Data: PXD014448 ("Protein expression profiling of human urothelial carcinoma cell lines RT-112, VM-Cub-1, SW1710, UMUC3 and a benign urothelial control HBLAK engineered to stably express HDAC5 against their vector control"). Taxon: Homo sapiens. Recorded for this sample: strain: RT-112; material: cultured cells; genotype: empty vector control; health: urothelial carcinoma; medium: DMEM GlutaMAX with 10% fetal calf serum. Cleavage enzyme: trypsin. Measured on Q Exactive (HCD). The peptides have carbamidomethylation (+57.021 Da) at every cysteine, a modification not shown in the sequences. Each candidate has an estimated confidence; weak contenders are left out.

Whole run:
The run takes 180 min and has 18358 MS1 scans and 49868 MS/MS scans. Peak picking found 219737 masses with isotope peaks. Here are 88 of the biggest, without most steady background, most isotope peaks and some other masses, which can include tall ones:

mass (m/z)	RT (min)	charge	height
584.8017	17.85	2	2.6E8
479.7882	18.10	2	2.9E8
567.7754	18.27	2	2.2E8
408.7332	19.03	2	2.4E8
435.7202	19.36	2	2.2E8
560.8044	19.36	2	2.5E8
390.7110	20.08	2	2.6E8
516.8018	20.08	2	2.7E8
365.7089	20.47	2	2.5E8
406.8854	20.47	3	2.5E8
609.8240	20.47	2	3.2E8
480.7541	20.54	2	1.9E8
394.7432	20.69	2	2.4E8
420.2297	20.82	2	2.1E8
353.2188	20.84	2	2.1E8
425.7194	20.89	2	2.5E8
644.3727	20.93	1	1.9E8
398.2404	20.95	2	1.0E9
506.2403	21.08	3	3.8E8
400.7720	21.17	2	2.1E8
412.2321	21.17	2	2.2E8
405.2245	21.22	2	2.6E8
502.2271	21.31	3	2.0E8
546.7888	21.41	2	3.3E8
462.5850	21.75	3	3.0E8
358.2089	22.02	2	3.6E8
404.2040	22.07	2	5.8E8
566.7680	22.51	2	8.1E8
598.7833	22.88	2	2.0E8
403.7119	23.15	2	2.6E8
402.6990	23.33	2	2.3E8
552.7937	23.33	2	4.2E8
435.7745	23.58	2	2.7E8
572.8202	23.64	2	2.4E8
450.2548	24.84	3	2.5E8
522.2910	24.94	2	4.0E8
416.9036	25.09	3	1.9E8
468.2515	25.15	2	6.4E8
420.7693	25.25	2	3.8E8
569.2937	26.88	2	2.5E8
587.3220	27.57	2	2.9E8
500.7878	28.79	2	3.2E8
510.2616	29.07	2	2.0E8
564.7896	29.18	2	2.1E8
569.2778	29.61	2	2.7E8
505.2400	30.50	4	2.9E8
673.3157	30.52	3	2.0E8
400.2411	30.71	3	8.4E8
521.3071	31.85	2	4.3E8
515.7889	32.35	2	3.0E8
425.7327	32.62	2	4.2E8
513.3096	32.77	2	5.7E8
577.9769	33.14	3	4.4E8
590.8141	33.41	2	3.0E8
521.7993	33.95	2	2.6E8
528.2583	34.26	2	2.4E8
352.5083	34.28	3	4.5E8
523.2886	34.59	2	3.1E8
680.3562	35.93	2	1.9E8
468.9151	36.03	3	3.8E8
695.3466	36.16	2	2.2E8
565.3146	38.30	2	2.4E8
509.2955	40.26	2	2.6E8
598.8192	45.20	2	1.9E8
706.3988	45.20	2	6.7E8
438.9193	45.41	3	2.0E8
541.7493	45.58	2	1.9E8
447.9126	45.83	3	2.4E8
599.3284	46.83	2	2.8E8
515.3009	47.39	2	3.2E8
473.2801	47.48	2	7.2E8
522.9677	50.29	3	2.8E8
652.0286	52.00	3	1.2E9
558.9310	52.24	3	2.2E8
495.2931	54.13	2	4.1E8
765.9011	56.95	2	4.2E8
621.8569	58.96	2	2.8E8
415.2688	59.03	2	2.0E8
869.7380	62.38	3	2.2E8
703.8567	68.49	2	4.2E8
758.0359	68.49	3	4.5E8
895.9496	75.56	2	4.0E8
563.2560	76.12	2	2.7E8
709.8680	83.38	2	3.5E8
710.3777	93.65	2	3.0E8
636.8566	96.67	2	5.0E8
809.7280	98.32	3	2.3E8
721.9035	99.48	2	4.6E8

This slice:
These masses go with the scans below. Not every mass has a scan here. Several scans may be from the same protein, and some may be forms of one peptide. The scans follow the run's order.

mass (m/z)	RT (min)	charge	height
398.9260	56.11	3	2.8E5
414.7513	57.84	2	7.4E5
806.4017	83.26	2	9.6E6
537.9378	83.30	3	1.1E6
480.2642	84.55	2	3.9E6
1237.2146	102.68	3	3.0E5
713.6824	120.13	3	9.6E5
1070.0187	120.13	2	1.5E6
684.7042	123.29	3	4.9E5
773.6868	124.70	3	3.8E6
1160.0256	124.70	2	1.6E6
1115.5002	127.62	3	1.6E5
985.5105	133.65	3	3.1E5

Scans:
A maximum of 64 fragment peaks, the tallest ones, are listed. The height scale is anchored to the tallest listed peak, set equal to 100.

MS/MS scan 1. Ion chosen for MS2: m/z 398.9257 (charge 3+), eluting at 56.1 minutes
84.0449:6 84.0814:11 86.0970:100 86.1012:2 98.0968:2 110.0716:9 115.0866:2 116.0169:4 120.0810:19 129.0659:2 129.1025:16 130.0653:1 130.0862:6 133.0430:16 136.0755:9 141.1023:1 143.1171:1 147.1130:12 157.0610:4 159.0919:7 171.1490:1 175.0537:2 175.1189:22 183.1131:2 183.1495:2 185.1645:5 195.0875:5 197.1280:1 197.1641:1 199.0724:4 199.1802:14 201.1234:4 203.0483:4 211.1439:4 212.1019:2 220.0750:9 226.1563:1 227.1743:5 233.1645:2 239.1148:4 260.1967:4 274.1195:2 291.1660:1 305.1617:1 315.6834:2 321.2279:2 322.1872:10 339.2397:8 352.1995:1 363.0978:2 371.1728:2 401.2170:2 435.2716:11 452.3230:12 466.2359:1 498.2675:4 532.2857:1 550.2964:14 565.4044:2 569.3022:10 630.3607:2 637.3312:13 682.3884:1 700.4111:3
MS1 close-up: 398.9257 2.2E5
Suggested sequence: KPILLPSWIK
Probability: 99%
From: DNA topoisomerase 2-binding protein 1 (TOPBP1, Q92547)
Peak identities:
86.0970 → immonium L/I
129.1025 → y1-H2O
147.1130 → y1
452.3230 → b4
84.0814 → immonium K-NH3
339.2397 → b3
159.0919 → immonium W
130.0862 → y1-NH3
260.1967 → y2
371.1728 → int(PSW)
630.3607 → y5
315.6834 → y5++
321.2279 → b3-H2O
565.4044 → b5
226.1563 → b2

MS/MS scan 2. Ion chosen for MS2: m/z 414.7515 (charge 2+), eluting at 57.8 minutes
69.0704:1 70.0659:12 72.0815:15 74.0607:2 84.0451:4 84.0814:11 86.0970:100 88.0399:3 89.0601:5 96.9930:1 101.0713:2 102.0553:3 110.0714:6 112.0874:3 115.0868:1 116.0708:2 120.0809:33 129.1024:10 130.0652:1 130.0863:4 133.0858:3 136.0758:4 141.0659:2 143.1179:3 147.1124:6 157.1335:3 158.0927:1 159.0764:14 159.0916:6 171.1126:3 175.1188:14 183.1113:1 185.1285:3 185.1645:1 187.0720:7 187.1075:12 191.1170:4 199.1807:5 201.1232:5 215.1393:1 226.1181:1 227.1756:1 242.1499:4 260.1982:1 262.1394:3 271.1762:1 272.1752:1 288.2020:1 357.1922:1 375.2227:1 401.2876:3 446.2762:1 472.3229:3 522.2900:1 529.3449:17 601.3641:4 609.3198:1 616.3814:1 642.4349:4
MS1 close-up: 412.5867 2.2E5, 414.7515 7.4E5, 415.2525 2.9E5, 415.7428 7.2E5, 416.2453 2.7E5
Suggested sequence: DALGALLR
Probability: 99%
From: Vacuolar fusion protein MON1 homolog B (MON1B, Q7L1V2)
Peak identities:
86.0970 → immonium L/I
529.3449 → y5
175.1188 → y1
159.0764 → a2
187.0720 → b2
199.1807 → int(LL-CO)
642.4349 → y6
242.1499 → int(ALG)
88.0399 → a1
401.2876 → y3
157.1335 → int(AL-CO)
143.1179 → int(LG-CO)
472.3229 → y4
112.0874 → immonium R-NH3
171.1126 → int(LG)
185.1285 → int(AL)
227.1756 → int(LL)
271.1762 → y2-NH3
158.0927 → y1-NH3
288.2020 → y2

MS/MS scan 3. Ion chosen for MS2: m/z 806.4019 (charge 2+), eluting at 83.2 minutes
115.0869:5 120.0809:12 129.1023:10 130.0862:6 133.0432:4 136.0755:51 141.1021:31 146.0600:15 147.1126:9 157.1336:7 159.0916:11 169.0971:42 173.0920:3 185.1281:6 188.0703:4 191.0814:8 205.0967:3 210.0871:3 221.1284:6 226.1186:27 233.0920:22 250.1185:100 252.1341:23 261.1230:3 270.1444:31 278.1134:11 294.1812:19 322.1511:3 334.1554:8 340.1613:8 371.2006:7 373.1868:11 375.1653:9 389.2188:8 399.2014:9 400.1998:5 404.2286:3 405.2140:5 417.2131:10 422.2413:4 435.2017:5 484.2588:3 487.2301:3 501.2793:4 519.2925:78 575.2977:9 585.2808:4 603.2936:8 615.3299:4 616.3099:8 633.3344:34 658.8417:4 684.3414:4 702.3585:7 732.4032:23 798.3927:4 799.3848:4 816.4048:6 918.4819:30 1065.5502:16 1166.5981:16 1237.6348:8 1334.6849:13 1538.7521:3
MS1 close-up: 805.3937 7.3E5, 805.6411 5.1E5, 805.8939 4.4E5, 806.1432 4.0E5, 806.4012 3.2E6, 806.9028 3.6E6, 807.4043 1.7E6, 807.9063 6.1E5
Suggested sequence: NYPATFWVNPQFK
Probability: 99%
From: Calpain-1 catalytic subunit (CAPN1, P07384)
Peak identities:
250.1185 → a2
519.2925 → y4
136.0755 → immonium Y
169.0971 → int(PA)
633.3344 → y5
141.1021 → int(PA-CO)
270.1444 → int(PAT)
918.4819 → y7
226.1186 → int(PQ)
252.1341 → int(PAT-H2O)
732.4032 → y6
294.1812 → y2
1166.5981 → y9
1065.5502 → y8
1334.6849 → y11
120.0809 → immonium F
159.0916 → immonium W
373.1868 → int(PQF)
278.1134 → b2
129.1023 → y1-H2O
417.2131 → int(PATF)
375.1653 → b3
147.1126 → y1
1237.6348 → y10
603.2936 → int(PATFW)
616.3099 → y5-NH3
334.1554 → int(FW)
340.1613 → int(NPQ)
702.3585 → int(PATFWV)
130.0862 → y1-NH3
400.1998 → int(WVN)
405.2140 → y3-NH3
435.2017 → int(TFW)
658.8417 → y11-H2O++
422.2413 → y3
501.2793 → y4-H2O
173.0920 → int(AT)
487.2301 → int(NPQF)
404.2286 → y3-H2O
261.1230 → int(YP)

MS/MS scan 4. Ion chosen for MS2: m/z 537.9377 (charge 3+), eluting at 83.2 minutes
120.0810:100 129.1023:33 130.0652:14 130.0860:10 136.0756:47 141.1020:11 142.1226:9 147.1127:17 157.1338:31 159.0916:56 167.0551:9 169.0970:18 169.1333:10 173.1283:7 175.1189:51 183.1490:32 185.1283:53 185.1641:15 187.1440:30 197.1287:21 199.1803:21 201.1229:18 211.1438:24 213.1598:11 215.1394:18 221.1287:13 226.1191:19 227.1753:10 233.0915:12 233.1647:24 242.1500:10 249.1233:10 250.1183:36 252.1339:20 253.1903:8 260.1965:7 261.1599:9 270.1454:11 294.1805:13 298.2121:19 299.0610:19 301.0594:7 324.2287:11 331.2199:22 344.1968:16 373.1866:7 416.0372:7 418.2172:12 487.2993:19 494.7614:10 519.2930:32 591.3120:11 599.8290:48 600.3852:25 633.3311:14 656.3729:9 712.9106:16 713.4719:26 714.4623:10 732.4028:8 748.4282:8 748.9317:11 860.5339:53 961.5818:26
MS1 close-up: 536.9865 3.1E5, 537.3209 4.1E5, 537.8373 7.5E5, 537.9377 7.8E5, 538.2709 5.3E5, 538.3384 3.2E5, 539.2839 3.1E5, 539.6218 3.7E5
The same neutral mass as scan 3, in a different charge state and at about the same time. Recurring here: that scan's y1, y2, y4, y5 and y6.
Suggested sequence: NYPATFWVNPQFK
Probability: 90%
From: Calpain-1 catalytic subunit (CAPN1, P07384)
Peak identities:
120.0810 → immonium F
159.0916 → immonium W
136.0756 → immonium Y
250.1183 → a2
129.1023 → y1-H2O
519.2930 → y4
252.1339 → int(PAT-H2O)
147.1127 → y1
633.3311 → y5
294.1805 → y2
270.1454 → int(PAT)
130.0860 → y1-NH3
732.4028 → y6
373.1866 → int(PQF)
Probable co-eluting peptide: ITFLLQAIR (2+), giving y1 175.1189, b2 215.1394, y4 487.2993, y5 600.3852, y7 860.5339, y8 961.5818

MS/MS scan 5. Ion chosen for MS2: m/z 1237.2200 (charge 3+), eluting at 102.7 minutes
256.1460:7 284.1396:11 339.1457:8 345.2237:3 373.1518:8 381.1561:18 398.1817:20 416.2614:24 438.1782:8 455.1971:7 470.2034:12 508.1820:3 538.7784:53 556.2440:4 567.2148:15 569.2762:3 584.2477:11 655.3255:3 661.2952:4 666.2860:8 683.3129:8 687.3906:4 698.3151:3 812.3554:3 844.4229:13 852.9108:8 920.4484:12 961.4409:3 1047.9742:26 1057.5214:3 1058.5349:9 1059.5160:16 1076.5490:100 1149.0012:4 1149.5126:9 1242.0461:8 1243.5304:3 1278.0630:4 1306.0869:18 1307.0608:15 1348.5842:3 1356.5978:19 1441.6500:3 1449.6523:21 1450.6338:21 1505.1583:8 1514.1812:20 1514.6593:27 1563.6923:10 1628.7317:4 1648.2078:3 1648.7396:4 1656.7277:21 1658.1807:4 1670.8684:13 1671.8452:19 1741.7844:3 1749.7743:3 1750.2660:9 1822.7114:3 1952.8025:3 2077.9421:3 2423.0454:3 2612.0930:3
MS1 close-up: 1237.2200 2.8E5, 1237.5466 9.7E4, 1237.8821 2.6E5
Suggested sequence: NPWGEVEWTGAWSDSSSEWNNVDPYERDQLR
Probability: 90%
From: Calpain-1 catalytic subunit (CAPN1, P07384)
Peak identities:
1076.5490 → y8
538.7784 → y8++
1047.9742 → y17++
416.2614 → y3
1656.7277 → y28++
1449.6523 → y24++
398.1817 → b3
1514.1812 → y25++
1356.5978 → y23++
1306.0869 → y22++
381.1561 → b3-NH3
1059.5160 → y8-NH3
567.2148 → b5-NH3
470.2034 → int(PWGE)
284.1396 → int(PW)
584.2477 → b5
1563.6923 → y26++
1058.5349 → y8-H2O
1750.2660 → y29++ M+1
1149.5126 → y19++ M+1
438.1782 → b4-NH3
852.9108 → y13++
373.1518 → int(WGE)
1505.1583 → y25-H2O++
1242.0461 → y20++
683.3129 → b6
666.2860 → b6-NH3
256.1460 → int(PW-CO)
455.1971 → b4
661.2952 → int(PYERD)
687.3906 → y5
1149.0012 → y19++
1749.7743 → y29++
569.2762 → int(PWGEV)
812.3554 → b7
1648.2078 → y28-NH3++
698.3151 → int(PWGEVE)
2077.9421 → y17-NH3

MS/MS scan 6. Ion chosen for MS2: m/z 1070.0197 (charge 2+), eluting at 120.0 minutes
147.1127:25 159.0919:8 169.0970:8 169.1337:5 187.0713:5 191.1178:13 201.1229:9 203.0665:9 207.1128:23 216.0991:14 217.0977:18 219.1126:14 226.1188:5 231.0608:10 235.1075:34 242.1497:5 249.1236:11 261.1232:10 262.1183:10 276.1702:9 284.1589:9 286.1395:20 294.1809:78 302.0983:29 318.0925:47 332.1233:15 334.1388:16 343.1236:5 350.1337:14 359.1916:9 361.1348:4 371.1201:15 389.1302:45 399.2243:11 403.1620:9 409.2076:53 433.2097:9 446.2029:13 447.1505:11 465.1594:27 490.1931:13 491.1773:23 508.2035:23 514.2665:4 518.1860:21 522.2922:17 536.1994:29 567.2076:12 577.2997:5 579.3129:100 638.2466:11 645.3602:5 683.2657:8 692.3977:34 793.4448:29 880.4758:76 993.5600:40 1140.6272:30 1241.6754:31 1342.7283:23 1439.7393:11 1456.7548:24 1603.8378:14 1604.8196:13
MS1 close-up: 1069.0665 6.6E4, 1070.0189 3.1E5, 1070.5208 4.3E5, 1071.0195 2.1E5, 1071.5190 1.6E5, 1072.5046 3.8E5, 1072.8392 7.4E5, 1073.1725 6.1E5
Suggested sequence: FSDDAFNTTFISTIGIDFK
Probability: 99%
From: Ras-related protein Rab-10 (RAB10, P61026)
Peak identities:
579.3129 → y5
294.1809 → y2
880.4758 → y8
409.2076 → y3
318.0925 → int(SDD)
389.1302 → int(SDDA)
993.5600 → y9
692.3977 → y6
235.1075 → b2
1241.6754 → y11
1140.6272 → y10
536.1994 → b5
793.4448 → y7
302.0983 → int(DDA)
465.1594 → b4
147.1127 → y1
1456.7548 → y13
508.2035 → a5
207.1128 → a2
1342.7283 → y12
518.1860 → b5-H2O
286.1395 → int(GID)
217.0977 → b2-H2O
522.2922 → y4
334.1388 → int(DAF)
332.1233 → b3-H2O
350.1337 → b3
1603.8378 → y14
216.0991 → int(NT)
219.1126 → int(AF)
191.1178 → int(AF-CO)
249.1236 → int(TF)
399.2243 → int(IGID)
1439.7393 → y13-NH3
447.1505 → b4-H2O
231.0608 → int(DD)
262.1183 → int(FN)
359.1916 → int(STIG)
433.2097 → int(GIDF)
203.0665 → int(SD)
201.1229 → int(IS)
276.1702 → y2-H2O
683.2657 → b6
187.0713 → int(DA)

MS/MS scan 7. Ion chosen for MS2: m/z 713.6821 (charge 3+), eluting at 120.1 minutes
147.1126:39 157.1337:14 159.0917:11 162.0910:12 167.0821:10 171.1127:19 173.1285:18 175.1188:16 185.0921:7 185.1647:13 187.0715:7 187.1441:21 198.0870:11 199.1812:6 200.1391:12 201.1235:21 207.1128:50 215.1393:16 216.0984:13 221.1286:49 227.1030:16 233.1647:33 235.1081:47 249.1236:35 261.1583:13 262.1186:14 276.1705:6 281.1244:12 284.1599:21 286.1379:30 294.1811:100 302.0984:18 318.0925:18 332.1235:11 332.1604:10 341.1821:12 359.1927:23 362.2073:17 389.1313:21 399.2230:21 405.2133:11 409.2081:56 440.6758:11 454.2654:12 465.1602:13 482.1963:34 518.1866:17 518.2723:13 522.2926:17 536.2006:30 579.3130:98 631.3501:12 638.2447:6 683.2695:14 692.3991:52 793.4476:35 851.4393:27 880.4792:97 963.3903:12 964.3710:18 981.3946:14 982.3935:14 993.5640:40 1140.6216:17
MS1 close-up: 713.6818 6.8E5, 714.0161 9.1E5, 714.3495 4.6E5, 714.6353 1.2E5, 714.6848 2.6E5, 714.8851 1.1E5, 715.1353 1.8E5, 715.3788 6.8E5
Same neutral mass as scan 6, in a different charge state and at about the same time. The peaks in common include scan 6's y3, y4, y5, y6, y7, y8, y9 and y10.
Suggested sequence: FSDDAFNTTFISTIGIDFK
Probability: 99%
From: Ras-related protein Rab-10 (RAB10, P61026)
Peak identities:
294.1811 → y2
579.3130 → y5
880.4792 → y8
409.2081 → y3
692.3991 → y6
207.1128 → a2
221.1286 → int(TF-CO)
235.1081 → b2
993.5640 → y9
147.1126 → y1
249.1236 → int(TF)
793.4476 → y7
233.1647 → int(FI-CO)
286.1379 → int(GID)
536.2006 → b5
359.1927 → int(STIG)
187.1441 → int(TI-CO)
201.1235 → int(IS)
389.1313 → int(SDDA)
399.2230 → int(IGID)
171.1127 → int(IG)
302.0984 → int(DDA)
173.1285 → int(IS-CO)
318.0925 → int(SDD)
518.1866 → b5-H2O
1140.6216 → y10
522.2926 → y4
362.2073 → int(TFI)
215.1393 → int(TI)
683.2695 → b6
982.3935 → b9-H2O M+1
262.1186 → int(FN)
981.3946 → b9-H2O
261.1583 → int(FI)
216.0984 → int(NT)
465.1602 → b4
198.0870 → int(NT-H2O)
332.1235 → b3-H2O
187.0715 → int(DA)
276.1705 → y2-H2O

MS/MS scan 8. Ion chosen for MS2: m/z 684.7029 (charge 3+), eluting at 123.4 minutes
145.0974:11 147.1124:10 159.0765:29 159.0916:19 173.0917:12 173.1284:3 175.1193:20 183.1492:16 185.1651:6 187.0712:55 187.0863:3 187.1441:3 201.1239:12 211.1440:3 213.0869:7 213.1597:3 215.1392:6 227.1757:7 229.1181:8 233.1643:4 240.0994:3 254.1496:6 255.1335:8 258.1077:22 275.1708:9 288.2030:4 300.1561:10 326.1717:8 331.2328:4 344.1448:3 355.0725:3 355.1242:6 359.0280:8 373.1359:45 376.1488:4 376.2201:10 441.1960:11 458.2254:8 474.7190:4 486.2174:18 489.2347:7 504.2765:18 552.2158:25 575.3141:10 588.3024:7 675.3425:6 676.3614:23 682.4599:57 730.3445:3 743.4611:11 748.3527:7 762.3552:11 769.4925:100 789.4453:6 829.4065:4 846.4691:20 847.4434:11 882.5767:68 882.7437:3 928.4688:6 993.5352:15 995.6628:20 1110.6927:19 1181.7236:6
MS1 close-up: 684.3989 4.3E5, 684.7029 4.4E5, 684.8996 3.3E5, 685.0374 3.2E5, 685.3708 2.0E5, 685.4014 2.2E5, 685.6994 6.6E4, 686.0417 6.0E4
Suggested sequence: TASPDYLVVLFGITAGATGAK
Probability: 99%
From: Epithelial splicing regulatory protein 1 (ESRP1, Q6NXG1)
Peak identities:
676.3614 → y8
846.4691 → y10
504.2765 → y6
993.5352 → y11
201.1239 → y2-NH3
173.0917 → b2
145.0974 → a2
575.3141 → y7
376.2201 → y4
147.1124 → y1
275.1708 → y3
748.3527 → b7
789.4453 → y9
928.4688 → b9-H2O
829.4065 → b8-H2O
730.3445 → b7-H2O
Probable co-eluting peptide: DAADLLSPLALLR (2+), giving y1 175.1193, b2 187.0712, b3 258.1077, y2 288.2030, b4 373.1359, b5 486.2174, y6 682.4599, y7 769.4925, y8 882.5767, y9 995.6628, y10 1110.6927, y11 1181.7236

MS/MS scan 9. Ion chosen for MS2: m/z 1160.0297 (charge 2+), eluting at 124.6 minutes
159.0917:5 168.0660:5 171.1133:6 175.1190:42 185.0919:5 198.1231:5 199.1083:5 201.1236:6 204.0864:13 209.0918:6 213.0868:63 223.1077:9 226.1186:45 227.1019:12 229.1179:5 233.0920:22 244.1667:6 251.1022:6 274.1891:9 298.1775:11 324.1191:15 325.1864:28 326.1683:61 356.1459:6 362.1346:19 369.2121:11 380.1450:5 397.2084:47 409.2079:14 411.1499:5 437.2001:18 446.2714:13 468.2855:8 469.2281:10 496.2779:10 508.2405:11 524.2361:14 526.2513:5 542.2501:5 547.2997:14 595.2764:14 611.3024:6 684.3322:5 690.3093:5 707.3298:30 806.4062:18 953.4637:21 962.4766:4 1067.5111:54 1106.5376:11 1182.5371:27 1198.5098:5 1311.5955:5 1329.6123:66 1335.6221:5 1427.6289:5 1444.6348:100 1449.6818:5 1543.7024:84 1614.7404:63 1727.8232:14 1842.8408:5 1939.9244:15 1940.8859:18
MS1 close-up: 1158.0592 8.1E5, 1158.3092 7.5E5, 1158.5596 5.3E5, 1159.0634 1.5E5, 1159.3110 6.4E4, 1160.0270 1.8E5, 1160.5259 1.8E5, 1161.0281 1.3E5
Suggested sequence: YSEPDLAVDFDNFVCCLVR
Probability: 99%
From: Calpain-1 catalytic subunit (CAPN1, P07384)
Peak identities:
1444.6348 → y11
1543.7024 → y12
1329.6123 → y10
1614.7404 → y13
213.0868 → int(PD)
326.1683 → int(PDL)
1067.5111 → y8
397.2084 → int(PDLA)
175.1190 → y1
707.3298 → y5
1182.5371 → y9
233.0920 → b2-H2O
953.4637 → y7
362.1346 → b3-H2O
806.4062 → y6
1727.8232 → y14
547.2997 → y4
227.1019 → int(EP)
496.2779 → int(PDLAV)
223.1077 → a2
274.1891 → y2
251.1022 → b2
611.3024 → int(PDLAVD)
209.0918 → int(EP-H2O)
201.1236 → int(DL-CO)
171.1133 → int(AV)
185.0919 → int(PD-CO)
1311.5955 → y10-H2O
1842.8408 → y15
199.1083 → int(EP-CO)
229.1179 → int(DL)
690.3093 → y5-NH3
380.1450 → b3

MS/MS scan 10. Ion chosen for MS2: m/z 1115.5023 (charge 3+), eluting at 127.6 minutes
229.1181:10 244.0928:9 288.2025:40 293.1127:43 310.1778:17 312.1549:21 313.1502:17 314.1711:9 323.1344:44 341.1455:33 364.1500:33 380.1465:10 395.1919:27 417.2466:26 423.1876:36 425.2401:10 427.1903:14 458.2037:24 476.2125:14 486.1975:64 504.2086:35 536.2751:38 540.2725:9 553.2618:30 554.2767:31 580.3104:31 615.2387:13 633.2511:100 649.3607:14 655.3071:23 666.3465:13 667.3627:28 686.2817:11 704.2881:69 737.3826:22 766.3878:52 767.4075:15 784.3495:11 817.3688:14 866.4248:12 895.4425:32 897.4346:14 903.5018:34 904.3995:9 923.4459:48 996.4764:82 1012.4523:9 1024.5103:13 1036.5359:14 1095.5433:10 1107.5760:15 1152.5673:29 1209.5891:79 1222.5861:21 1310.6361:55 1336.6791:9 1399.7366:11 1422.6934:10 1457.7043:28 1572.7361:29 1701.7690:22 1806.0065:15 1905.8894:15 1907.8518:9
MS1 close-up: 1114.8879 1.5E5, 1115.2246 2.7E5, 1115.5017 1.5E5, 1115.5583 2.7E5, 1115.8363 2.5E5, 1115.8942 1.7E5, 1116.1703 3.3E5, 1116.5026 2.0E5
Suggested sequence: VNGSYEALSGGSTSEGFEDFTGGVTEWYELR
Probability: 90%
From: Calpain-1 catalytic subunit (CAPN1, P07384)
Peak identities:
633.2511 → b6-NH3
996.4764 → y7
1209.5891 → y10
704.2881 → b7-NH3
1310.6361 → y11
766.3878 → y5
293.1127 → int(YE)
288.2025 → y2
504.2086 → b5-NH3
341.1455 → b4-NH3
364.1500 → int(YEA)
580.3104 → y4
1152.5673 → y9
1572.7361 → y13
1457.7043 → y12
417.2466 → y3
1701.7690 → y14
817.3688 → b8-NH3
380.1465 → int(SYE)
1095.5433 → y8
314.1711 → int(EAL)
904.3995 → b9-NH3

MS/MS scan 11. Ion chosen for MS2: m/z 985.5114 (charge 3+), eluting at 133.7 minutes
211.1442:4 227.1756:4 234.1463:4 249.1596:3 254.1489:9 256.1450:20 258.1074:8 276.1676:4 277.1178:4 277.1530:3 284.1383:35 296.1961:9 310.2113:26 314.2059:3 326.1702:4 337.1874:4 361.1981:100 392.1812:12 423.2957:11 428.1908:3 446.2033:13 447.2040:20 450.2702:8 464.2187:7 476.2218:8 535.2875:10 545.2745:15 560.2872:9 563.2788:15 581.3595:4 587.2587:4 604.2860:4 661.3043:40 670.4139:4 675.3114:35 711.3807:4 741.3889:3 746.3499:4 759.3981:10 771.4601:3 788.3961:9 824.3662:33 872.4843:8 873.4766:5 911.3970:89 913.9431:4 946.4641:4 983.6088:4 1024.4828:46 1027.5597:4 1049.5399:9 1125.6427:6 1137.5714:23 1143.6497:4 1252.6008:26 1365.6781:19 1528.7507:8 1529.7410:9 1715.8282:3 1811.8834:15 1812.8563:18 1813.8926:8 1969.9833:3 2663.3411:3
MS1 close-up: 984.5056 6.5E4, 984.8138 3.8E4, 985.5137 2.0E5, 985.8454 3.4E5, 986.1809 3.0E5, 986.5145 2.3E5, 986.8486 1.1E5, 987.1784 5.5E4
Suggested sequence: VTASGFPVILSAPWYLDLISYGQDWR
Probability: 99%
From: Beta-hexosaminidase subunit beta (HEXB, P07686)
Peak identities:
361.1981 → y2
911.3970 → y7
1024.4828 → y8
661.3043 → y5
284.1383 → int(PW)
675.3114 → int(PWYLD)
824.3662 → y6
310.2113 → int(PVI)
1252.6008 → y10
1137.5714 → y9
447.2040 → y7-H2O++
256.1450 → int(PW-CO)
1365.6781 → y11
1811.8834 → y14
545.2745 → b6-H2O
563.2788 → b6
392.1812 → int(YLD)
423.2957 → int(PVIL)
759.3981 → b8
535.2875 → a6
254.1489 → b3-H2O
560.2872 → y9-H2O++
788.3961 → int(PWYLDL)
1529.7410 → y12 M+1
296.1961 → int(ILS-H2O)
872.4843 → b9
1528.7507 → y12
476.2218 → y3
1125.6427 → b12-H2O
587.2587 → y4-NH3
227.1756 → int(IL)
604.2860 → y4
1143.6497 → b12
277.1530 → int(YL)
1969.9833 → y16
314.2059 → int(ILS)
741.3889 → b8-H2O
249.1596 → int(YL-CO)

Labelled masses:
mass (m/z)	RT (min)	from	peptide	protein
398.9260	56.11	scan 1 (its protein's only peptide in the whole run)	KPILLPSWIK	TOPBP1 (rests on one peptide)
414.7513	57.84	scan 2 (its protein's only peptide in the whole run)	DALGALLR	MON1B (rests on one peptide)
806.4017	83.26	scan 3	NYPATFWVNPQFK	CAPN1
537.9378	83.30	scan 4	NYPATFWVNPQFK	CAPN1
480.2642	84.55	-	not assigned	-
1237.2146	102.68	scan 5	NPWGEVEWTGAWSDSSSEWNNVDPYERDQLR	CAPN1
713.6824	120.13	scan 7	FSDDAFNTTFISTIGIDFK	RAB10
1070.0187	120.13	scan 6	FSDDAFNTTFISTIGIDFK	RAB10
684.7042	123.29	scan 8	TASPDYLVVLFGITAGATGAK	ESRP1
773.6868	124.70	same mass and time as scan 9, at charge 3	YSEPDLAVDFDNFVCCLVR	CAPN1
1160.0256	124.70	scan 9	YSEPDLAVDFDNFVCCLVR	CAPN1
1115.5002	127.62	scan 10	VNGSYEALSGGSTSEGFEDFTGGVTEWYELR	CAPN1
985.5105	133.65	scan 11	VTASGFPVILSAPWYLDLISYGQDWR	HEXB

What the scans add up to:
- Scans 3, 4, 5, 9 and 10: 4 peptides of Calpain-1 catalytic subunit (CAPN1, P07384). These scans cover residues 198-228, 296-326, 386-398 and 663-681 of its 714 residues.